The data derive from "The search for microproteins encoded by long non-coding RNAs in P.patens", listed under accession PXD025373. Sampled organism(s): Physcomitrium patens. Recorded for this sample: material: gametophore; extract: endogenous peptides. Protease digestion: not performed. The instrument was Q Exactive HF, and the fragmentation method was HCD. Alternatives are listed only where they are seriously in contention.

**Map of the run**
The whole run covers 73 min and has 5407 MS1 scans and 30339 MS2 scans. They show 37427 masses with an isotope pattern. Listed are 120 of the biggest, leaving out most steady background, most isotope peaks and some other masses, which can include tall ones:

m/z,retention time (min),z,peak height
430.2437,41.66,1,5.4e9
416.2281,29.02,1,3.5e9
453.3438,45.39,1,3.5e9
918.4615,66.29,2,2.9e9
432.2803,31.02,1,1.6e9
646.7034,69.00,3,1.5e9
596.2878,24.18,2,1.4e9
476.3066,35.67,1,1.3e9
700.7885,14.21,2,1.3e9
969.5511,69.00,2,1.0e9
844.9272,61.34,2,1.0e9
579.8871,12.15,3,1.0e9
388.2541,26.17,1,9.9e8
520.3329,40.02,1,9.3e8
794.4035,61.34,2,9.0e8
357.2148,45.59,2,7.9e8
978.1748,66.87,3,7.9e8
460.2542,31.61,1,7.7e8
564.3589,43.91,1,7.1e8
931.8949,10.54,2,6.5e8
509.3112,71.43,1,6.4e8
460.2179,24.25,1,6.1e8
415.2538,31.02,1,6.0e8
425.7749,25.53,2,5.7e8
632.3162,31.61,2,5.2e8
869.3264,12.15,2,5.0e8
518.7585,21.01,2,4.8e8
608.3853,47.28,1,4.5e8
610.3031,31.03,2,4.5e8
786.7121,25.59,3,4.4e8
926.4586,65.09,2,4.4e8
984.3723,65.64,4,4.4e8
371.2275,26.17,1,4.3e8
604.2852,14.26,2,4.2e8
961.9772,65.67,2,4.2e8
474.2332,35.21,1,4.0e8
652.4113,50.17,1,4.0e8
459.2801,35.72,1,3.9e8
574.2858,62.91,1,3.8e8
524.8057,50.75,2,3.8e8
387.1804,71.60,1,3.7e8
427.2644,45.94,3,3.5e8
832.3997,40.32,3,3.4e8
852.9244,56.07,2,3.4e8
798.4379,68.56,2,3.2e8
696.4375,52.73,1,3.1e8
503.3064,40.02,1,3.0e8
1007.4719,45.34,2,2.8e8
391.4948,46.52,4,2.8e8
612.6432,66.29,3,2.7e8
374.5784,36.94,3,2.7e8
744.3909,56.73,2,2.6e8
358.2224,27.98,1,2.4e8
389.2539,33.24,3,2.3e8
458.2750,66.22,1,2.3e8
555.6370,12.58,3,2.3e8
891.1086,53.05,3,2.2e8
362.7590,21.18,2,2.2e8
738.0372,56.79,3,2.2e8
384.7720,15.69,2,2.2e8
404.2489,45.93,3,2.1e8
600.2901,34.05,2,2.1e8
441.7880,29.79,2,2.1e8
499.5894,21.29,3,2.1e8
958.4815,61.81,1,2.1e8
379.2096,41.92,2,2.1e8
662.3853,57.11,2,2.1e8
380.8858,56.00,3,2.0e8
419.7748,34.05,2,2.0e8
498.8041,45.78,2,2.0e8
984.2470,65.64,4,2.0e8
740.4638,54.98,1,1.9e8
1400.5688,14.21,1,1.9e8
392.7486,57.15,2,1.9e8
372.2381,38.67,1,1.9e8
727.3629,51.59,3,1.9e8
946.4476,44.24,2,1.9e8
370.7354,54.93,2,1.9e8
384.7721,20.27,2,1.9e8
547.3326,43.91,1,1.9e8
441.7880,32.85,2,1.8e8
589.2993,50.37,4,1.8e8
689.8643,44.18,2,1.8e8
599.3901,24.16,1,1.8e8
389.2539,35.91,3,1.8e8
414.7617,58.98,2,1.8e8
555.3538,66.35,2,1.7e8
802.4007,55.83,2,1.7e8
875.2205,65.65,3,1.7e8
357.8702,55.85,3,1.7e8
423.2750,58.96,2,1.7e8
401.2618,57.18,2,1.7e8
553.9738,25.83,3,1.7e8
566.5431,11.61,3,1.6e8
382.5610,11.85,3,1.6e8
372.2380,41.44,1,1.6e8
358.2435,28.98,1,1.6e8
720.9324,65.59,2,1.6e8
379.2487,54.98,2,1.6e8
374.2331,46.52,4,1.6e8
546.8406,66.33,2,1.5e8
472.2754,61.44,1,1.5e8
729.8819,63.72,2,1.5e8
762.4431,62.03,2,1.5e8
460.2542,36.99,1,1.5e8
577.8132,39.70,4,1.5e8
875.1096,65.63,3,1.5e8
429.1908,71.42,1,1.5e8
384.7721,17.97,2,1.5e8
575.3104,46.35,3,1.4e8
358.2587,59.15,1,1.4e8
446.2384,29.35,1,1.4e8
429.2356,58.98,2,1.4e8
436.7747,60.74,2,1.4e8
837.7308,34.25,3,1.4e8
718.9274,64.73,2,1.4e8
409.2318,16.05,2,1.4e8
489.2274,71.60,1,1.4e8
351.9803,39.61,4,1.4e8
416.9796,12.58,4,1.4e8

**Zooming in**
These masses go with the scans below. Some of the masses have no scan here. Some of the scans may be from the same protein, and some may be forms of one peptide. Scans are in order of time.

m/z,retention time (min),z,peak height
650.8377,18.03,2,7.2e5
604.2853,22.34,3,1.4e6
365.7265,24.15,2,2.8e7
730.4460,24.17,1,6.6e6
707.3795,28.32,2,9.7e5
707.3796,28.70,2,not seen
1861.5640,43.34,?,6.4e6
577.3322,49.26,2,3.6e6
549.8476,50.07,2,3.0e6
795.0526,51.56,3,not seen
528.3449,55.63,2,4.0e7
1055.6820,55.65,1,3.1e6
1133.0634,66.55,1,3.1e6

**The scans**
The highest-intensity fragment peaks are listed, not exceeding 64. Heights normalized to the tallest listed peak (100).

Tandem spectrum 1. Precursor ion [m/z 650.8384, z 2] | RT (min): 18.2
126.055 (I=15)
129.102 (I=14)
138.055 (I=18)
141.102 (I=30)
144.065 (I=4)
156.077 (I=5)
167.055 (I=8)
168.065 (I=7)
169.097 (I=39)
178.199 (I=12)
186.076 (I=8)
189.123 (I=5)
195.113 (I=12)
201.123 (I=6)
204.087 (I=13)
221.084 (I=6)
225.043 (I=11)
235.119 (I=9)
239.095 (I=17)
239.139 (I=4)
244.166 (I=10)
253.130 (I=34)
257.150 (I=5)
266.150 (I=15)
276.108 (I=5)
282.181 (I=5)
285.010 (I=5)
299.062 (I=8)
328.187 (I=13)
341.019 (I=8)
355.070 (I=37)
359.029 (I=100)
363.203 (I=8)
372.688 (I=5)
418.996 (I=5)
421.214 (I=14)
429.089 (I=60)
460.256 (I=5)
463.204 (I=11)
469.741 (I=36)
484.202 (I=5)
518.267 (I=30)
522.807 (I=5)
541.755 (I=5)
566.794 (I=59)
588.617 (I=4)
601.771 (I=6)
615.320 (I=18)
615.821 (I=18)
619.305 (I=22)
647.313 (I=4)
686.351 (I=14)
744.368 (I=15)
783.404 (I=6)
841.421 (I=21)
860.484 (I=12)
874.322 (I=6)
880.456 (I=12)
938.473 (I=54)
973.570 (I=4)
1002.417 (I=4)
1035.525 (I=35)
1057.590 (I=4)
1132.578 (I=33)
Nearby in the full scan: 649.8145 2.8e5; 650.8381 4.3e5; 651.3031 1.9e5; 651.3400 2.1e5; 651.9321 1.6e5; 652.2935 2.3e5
Best match: APPPPPPPAPEPH [99%]
Source protein: DUF1421 domain-containing protein (LOC112288493, A0A2K1JW21)
Identified fragments: [(156.077, "y1"), (253.130, "y2"), (647.313, "y6"), (744.368, "y7"), (372.688, "y7^2"), (841.421, "y8"), (421.214, "y8^2"), (938.473, "y9"), (469.741, "y9^2"), (1035.525, "y10"), (518.267, "y10^2"), (1132.578, "y11"), (566.794, "y11^2"), (615.320, "y12^2"), (169.097, "b2"), (266.150, "b3"), (363.203, "b4"), (460.256, "b5"), (235.119, "y2-18"), (141.102, "a2"), (195.113, "internal-PP"), (615.821, "y12^2 iso1")]

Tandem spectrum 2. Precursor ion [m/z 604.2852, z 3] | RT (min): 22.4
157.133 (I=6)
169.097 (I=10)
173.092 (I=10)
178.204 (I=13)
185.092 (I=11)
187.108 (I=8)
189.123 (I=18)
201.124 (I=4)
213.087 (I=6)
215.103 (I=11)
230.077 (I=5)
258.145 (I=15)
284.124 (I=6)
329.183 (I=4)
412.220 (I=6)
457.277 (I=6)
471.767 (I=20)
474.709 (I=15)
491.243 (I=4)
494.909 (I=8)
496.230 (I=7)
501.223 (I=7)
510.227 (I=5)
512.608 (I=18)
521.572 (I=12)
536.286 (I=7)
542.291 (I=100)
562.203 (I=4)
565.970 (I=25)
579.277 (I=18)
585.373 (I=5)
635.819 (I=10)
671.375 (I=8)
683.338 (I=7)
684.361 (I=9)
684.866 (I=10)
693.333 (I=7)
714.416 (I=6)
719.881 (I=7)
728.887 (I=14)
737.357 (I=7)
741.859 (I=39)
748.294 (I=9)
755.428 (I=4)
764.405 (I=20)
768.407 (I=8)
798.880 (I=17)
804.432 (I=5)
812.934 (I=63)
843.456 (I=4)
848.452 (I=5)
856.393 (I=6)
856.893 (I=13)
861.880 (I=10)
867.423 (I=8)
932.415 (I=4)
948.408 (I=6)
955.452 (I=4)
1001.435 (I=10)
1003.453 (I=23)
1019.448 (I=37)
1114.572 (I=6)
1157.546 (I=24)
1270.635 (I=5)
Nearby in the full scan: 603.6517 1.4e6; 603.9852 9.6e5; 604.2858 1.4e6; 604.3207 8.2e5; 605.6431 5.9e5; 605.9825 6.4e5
Best match: VDNPDIPVDRKPSDDE [90%]
Source protein: Elongation factor G, chloroplastic (LOC112289622, A0A2K1JQF3)
Identified fragments: [(562.203, "y5"), (1157.546, "y10"), (579.277, "y10^2"), (1270.635, "y11"), (635.819, "y11^2"), (693.333, "y12^2"), (741.859, "y13^2"), (494.909, "y13^3"), (798.880, "y14^2"), (856.393, "y15^2"), (215.103, "b2"), (187.108, "a2"), (856.893, "y15^2 iso1")]

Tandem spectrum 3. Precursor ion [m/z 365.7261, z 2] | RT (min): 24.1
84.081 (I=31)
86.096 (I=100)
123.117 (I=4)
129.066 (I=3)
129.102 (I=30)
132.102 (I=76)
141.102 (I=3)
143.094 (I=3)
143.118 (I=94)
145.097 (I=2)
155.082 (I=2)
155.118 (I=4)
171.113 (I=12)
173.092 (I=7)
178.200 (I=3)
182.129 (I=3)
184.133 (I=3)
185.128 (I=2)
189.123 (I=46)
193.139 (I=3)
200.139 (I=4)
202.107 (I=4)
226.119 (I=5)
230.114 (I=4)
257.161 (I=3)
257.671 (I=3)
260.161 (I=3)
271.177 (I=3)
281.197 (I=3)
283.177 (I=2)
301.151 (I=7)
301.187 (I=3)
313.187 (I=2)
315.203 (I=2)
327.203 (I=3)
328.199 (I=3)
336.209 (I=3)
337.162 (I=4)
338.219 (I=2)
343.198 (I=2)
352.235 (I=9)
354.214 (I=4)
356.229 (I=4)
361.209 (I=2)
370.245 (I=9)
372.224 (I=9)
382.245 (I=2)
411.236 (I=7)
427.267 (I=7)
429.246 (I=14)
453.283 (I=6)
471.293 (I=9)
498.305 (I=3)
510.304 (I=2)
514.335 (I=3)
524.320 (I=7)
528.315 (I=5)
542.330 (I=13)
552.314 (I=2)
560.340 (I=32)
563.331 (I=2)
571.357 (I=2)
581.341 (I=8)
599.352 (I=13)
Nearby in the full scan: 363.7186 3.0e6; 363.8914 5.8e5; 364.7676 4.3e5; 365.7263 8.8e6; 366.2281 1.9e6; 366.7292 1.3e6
Best match: GLKATAGL [90%]
Source protein: PSI-K (LOC112280125, A0A2K1KU02)
Identified fragments: [(132.102, "y1"), (189.123, "y2"), (260.161, "y3"), (361.209, "y4"), (560.340, "y6"), (171.113, "b2"), (370.245, "b4"), (471.293, "b5"), (542.330, "b6"), (599.352, "b7"), (343.198, "y4-18"), (281.197, "b3-18"), (352.235, "b4-18"), (453.283, "b5-18"), (524.320, "b6-18"), (581.341, "b7-18"), (143.118, "a2"), (514.335, "a6"), (571.357, "a7"), (129.066, "internal-AG"), (145.097, "internal-AT-28"), (155.082, "internal-AT-18"), (173.092, "internal-AT"), (200.139, "internal-KA"), (230.114, "internal-TAG"), (283.177, "internal-KAT-18"), (301.151, "internal-ATAG"), (301.187, "internal-KAT"), (372.224, "internal-KATA"), (84.081, "immonium K-17"), (86.096, "immonium L/I")]

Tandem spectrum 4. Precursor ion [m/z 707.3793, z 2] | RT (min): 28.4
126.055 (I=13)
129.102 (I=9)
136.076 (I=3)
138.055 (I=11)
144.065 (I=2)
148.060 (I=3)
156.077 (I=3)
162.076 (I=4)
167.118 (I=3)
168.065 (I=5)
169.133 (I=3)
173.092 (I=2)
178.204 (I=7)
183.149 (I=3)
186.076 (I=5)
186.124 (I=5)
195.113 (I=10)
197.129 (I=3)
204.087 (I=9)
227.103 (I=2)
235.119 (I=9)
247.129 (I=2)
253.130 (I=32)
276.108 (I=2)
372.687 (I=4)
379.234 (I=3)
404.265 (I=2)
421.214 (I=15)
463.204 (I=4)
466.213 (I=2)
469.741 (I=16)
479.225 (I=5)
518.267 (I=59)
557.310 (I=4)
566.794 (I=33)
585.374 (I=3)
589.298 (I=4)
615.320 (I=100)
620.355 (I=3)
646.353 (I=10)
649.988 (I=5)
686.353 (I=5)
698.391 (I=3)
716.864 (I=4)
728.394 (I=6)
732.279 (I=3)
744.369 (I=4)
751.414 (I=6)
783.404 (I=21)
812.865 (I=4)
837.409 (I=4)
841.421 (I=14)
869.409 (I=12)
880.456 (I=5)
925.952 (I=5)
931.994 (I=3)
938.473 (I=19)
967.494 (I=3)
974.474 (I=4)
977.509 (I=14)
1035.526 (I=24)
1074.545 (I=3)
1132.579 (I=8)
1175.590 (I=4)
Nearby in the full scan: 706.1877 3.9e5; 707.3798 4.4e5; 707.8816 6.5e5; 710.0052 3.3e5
Against scan 1, this peptide measures about 113.08 Da heavier. Recurring here: scan 1's y8^2, y9, y9^2, y10, y10^2, y11, y11^2 and y12^2. Shifted by that mass: scan 1's b3 to 379.234 (b4 here).
Best match: LAPPPPPPPAPEPH [99%]
Source protein: DUF1421 domain-containing protein (LOC112288493, A0A2K1JW21)
Identified fragments: [(156.077, "y1"), (253.130, "y2"), (479.225, "y4"), (744.369, "y7"), (372.687, "y7^2"), (841.421, "y8"), (421.214, "y8^2"), (938.473, "y9"), (469.741, "y9^2"), (1035.526, "y10"), (518.267, "y10^2"), (1132.579, "y11"), (566.794, "y11^2"), (615.320, "y12^2"), (379.234, "b4"), (235.119, "y2-18"), (167.118, "b2-18"), (195.113, "internal-PP"), (227.103, "internal-PE"), (557.310, "internal-PPPPPA"), (589.298, "internal-PPPAPE")]

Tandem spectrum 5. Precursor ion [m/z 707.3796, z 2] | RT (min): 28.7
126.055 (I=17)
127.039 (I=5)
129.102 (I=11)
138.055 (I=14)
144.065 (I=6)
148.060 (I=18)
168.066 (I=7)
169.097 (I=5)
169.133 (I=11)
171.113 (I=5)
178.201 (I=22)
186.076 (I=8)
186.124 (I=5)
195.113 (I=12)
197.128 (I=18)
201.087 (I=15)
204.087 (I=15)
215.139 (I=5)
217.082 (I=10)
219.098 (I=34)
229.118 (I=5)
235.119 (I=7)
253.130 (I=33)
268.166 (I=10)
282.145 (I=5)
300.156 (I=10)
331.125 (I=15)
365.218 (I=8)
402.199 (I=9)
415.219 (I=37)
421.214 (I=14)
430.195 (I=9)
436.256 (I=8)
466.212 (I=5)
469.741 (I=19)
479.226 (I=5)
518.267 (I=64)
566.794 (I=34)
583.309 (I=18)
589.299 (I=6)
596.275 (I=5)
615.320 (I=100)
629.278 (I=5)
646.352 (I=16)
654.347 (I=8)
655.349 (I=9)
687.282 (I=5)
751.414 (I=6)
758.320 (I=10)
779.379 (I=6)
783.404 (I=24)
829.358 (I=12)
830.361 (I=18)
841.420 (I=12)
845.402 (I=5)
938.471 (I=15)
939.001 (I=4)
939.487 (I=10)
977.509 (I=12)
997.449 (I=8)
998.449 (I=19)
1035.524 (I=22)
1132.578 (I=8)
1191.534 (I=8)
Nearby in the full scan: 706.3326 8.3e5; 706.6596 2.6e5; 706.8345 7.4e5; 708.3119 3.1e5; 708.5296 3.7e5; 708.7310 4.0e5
Same precursor as scan 4 and at about the same time. Shared peaks include scan 4's y8^2, y9, y9^2, y10, y10^2, y11, y11^2 and y12^2.
Best match: LAPPPPPPPAPEPH [99%]
Source protein: DUF1421 domain-containing protein (LOC112288493, A0A2K1JW21)
Identified fragments: [(253.130, "y2"), (479.226, "y4"), (841.420, "y8"), (421.214, "y8^2"), (938.471, "y9"), (469.741, "y9^2"), (1035.524, "y10"), (518.267, "y10^2"), (1132.578, "y11"), (566.794, "y11^2"), (615.320, "y12^2"), (235.119, "y2-18"), (589.299, "internal-PPPAPE")]
Another precursor seems to contribute: AEVEEEAAPAPVAE, 2+, precursor 706.33. Ions: y1 148.060, b2 201.087, y2 219.098, b3 300.156, y4 415.219, y6 583.309, y7 654.347, b6 687.282, b7 758.320, b8 829.358, b10 997.449

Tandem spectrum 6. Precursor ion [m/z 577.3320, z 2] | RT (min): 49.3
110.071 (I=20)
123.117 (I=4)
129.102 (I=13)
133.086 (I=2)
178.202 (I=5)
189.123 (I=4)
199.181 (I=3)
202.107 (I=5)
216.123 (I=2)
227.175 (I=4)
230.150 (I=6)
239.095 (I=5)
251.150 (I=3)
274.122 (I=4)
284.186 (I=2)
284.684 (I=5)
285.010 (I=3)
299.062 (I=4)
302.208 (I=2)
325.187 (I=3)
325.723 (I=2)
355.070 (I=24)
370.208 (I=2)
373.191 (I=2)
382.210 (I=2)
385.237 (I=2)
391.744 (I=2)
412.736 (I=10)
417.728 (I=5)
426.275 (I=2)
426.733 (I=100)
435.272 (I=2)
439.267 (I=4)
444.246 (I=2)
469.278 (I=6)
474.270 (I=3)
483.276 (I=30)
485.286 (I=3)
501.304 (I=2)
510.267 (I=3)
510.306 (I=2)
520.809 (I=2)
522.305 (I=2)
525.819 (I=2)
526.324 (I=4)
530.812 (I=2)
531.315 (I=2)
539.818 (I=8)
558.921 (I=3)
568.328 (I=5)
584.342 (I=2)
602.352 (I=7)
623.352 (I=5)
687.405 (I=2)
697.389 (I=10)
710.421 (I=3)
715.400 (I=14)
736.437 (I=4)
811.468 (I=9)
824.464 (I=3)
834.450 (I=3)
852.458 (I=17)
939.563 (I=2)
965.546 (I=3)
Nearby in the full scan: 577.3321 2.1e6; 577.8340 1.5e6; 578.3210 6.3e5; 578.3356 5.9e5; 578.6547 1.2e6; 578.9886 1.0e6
Best match: [Acetyl]-ATKTSIAHILG [99%]
Source protein: Pyruvate kinase (PHYPA_031193, A0A2K1I9U4)
Identified fragments: [(189.123, "y2"), (302.208, "y3"), (439.267, "y4"), (510.306, "y5"), (710.421, "y7"), (811.468, "y8"), (939.563, "y9"), (520.809, "y10^2"), (444.246, "b4"), (715.400, "b7"), (852.458, "b8"), (426.733, "b8^2"), (965.546, "b9"), (483.276, "b9^2"), (539.818, "b10^2"), (325.187, "b3-18"), (697.389, "b7-18"), (834.450, "b8-18"), (417.728, "b8-18^2"), (474.270, "b9-18^2"), (530.812, "b10-18^2"), (687.405, "a7"), (824.464, "a8"), (568.328, "prec-18^2"), (199.181, "internal-IL-28"), (227.175, "internal-IL"), (230.150, "internal-TK"), (251.150, "internal-HI"), (435.272, "internal-IAHI"), (110.071, "immonium H"), (531.315, "b10-18^2 iso1")]

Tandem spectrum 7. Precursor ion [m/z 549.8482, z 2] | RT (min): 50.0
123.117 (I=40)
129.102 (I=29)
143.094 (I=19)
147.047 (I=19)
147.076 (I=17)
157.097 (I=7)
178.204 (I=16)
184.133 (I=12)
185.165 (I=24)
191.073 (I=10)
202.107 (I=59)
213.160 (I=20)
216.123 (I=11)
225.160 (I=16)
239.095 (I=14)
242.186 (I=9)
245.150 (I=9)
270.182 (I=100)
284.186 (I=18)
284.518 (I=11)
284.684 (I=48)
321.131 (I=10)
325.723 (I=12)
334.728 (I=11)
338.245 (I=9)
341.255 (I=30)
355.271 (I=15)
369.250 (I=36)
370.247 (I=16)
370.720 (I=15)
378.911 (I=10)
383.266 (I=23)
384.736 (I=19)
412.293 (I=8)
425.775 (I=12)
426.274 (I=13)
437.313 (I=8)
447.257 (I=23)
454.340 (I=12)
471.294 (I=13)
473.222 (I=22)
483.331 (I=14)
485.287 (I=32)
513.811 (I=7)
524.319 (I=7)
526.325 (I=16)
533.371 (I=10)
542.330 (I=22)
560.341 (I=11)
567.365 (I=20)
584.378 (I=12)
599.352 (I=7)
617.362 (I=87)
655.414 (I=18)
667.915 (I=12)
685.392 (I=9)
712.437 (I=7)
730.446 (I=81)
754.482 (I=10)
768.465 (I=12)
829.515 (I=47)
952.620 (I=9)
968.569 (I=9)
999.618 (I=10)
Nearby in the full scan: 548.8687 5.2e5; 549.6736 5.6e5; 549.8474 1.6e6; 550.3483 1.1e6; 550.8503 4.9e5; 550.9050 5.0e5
Best match: VGIVLGLKATAG [99%]
Source protein: PSI-K (LOC112280125, A0A2K1KU02)
Identified fragments: [(147.076, "y2"), (447.257, "y5"), (560.341, "y6"), (617.362, "y7"), (730.446, "y8"), (829.515, "y9"), (999.618, "y11"), (157.097, "b2"), (270.182, "b3"), (369.250, "b4"), (952.620, "b10"), (542.330, "y6-18"), (599.352, "y7-18"), (712.437, "y8-18"), (129.102, "a2"), (242.186, "a3"), (341.255, "a4"), (370.247, "internal-GLKA"), (383.266, "internal-GIVL"), (412.293, "internal-LGLK")]

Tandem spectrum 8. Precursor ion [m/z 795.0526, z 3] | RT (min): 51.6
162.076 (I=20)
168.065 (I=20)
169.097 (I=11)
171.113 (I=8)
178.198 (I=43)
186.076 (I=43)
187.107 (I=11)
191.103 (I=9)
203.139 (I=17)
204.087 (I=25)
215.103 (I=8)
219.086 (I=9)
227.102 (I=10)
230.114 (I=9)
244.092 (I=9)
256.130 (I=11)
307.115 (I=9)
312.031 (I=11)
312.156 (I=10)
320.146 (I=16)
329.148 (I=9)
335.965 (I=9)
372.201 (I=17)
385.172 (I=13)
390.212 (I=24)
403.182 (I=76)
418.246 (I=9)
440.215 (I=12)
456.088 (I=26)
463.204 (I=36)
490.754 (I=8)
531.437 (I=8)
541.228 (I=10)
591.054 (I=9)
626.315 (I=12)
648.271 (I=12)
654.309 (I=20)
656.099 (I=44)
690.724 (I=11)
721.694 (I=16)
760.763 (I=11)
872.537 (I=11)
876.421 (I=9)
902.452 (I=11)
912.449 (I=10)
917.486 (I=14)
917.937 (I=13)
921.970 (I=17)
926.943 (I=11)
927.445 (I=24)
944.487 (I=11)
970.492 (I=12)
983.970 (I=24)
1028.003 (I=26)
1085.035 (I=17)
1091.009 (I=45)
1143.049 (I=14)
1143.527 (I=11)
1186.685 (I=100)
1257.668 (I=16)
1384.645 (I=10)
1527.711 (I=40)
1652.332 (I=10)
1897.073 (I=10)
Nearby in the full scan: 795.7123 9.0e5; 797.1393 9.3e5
Relative to scan 2, this peptide measures about 572.30 Da heavier. The peaks in common include that scan's b2. Moved by the same mass, divided by the ion's charge: that scan's y11^2 to 921.970 (y17^2 here), y13^2 to 1028.003 (y19^2 here), y14^2 to 1085.035 (y20^2 here).
Best match: VDNPDIPVDRKPSDDEPFSGLA [60%] / other [40%]
Source protein: Elongation factor G, chloroplastic (LOC112289622, A0A2K1JQF3), if the peptide is right
Identified fragments: [(203.139, "y2"), (921.970, "y17^2"), (1028.003, "y19^2"), (1085.035, "y20^2"), (215.103, "b2"), (329.148, "b3"), (541.228, "b5"), (654.309, "b6"), (1091.009, "b20^2"), (970.492, "y18-18^2"), (187.107, "a2"), (626.315, "a6")]

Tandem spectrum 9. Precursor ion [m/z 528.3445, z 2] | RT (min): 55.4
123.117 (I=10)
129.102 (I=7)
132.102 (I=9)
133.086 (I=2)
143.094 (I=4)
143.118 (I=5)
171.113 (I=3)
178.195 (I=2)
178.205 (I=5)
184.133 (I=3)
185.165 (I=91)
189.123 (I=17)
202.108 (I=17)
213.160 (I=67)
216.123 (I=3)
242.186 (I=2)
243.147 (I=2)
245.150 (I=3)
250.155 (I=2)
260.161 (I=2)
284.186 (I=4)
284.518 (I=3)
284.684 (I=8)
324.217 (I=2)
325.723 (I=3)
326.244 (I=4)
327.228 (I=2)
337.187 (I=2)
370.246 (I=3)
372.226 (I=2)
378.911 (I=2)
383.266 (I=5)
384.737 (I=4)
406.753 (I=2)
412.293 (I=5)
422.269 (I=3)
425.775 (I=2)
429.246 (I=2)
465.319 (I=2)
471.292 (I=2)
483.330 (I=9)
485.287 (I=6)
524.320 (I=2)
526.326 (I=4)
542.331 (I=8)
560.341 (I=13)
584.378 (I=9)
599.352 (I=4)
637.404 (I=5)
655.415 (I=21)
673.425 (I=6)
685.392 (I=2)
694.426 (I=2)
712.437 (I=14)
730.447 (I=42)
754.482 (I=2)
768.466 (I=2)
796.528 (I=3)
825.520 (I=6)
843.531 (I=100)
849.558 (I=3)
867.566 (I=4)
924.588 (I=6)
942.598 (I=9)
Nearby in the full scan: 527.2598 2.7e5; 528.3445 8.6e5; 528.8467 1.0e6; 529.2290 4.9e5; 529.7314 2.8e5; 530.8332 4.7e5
Compared with scan 3, the neutral mass is about 325.24 Da heavier. The peaks in common include scan 3's y1, y2, y3 and y6. Shifted by that mass: scan 3's b5 to 796.528 (b8 here), b6 to 867.566 (b9 here), b7 to 924.588 (b10 here).
Best match: IVLGLKATAGL [98%]
Source protein: PSI-K (LOC112280125, A0A2K1KU02)
Identified fragments: [(132.102, "y1"), (189.123, "y2"), (260.161, "y3"), (560.341, "y6"), (673.425, "y7"), (730.447, "y8"), (843.531, "y9"), (422.269, "y9^2"), (942.598, "y10"), (213.160, "b2"), (326.244, "b3"), (383.266, "b4"), (796.528, "b8"), (867.566, "b9"), (924.588, "b10"), (171.113, "y2-18"), (542.331, "y6-18"), (655.415, "y7-18"), (712.437, "y8-18"), (825.520, "y9-18"), (849.558, "b9-18"), (425.775, "b9-17^2"), (185.165, "a2"), (242.186, "internal-LK"), (370.246, "internal-GLKA"), (372.226, "internal-KATA"), (412.293, "internal-LGLK")]

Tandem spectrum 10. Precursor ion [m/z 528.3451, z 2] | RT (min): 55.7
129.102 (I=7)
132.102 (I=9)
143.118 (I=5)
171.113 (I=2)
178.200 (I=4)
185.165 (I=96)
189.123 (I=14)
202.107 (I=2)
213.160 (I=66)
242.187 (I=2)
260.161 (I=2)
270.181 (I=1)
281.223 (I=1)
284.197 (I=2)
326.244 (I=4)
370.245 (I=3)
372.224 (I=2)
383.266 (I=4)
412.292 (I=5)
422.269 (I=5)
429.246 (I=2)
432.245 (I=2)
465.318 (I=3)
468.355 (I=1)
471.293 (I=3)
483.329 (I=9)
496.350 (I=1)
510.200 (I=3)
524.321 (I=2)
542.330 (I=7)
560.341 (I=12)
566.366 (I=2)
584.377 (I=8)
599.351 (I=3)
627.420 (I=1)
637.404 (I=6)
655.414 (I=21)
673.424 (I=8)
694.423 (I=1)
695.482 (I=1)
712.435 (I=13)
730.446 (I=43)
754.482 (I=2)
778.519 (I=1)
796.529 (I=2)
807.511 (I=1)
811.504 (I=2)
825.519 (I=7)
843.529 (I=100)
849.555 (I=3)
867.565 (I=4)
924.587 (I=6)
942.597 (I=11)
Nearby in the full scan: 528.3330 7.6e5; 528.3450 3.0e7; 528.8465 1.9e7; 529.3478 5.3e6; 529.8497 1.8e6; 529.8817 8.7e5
The same precursor as scan 9 and at about the same time. The peaks in common include that scan's y2, y3, y6, y7, y8, y9, y9^2 and y10.
Best match: IVLGLKATAGL [99%]
Source protein: PSI-K (LOC112280125, A0A2K1KU02)
Identified fragments: [(132.102, "y1"), (189.123, "y2"), (260.161, "y3"), (432.245, "y5"), (560.341, "y6"), (673.424, "y7"), (730.446, "y8"), (843.529, "y9"), (422.269, "y9^2"), (942.597, "y10"), (213.160, "b2"), (326.244, "b3"), (383.266, "b4"), (496.350, "b5"), (695.482, "b7"), (796.529, "b8"), (867.565, "b9"), (924.587, "b10"), (171.113, "y2-18"), (542.330, "y6-18"), (655.414, "y7-18"), (712.435, "y8-18"), (825.519, "y9-18"), (778.519, "b8-18"), (849.555, "b9-18"), (185.165, "a2"), (468.355, "a5"), (242.187, "internal-LK"), (270.181, "internal-VLG"), (284.197, "internal-LGL"), (370.245, "internal-GLKA"), (372.224, "internal-KATA"), (412.292, "internal-LGLK")]

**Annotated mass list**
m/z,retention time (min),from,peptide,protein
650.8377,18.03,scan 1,APPPPPPPAPEPH,DUF1421 domain-containing protein (A0A2K1JW21)
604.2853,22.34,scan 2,VDNPDIPVDRKPSDDE,"Elongation factor G, chloroplastic (A0A2K1JQF3)"
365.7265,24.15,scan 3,GLKATAGL,PSI-K (A0A2K1KU02)
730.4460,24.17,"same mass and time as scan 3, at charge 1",GLKATAGL,PSI-K (A0A2K1KU02)
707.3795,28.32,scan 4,LAPPPPPPPAPEPH,DUF1421 domain-containing protein (A0A2K1JW21)
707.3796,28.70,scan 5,LAPPPPPPPAPEPH,DUF1421 domain-containing protein (A0A2K1JW21)
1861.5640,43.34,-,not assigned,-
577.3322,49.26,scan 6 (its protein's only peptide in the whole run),[Acetyl]-ATKTSIAHILG,Pyruvate kinase (A0A2K1I9U4) (rests on one peptide)
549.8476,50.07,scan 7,VGIVLGLKATAG,PSI-K (A0A2K1KU02)
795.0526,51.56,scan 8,VDNPDIPVDRKPSDDEPFSGLA (uncertain),"Elongation factor G, chloroplastic (A0A2K1JQF3), if the peptide is right"
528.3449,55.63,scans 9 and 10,IVLGLKATAGL,PSI-K (A0A2K1KU02)
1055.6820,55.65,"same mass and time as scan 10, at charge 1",IVLGLKATAGL,PSI-K (A0A2K1KU02)
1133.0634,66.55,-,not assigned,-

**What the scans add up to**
- Scans 1, 4 and 5: 2 peptides of DUF1421 domain-containing protein (LOC112288493, A0A2K1JW21). These scans cover residues 298-311 of its 550 residues.
- Scans 3, 7, 9 and 10: 3 peptides of PSI-K (LOC112280125, A0A2K1KU02). These scans cover residues 120-132 of its 132 residues.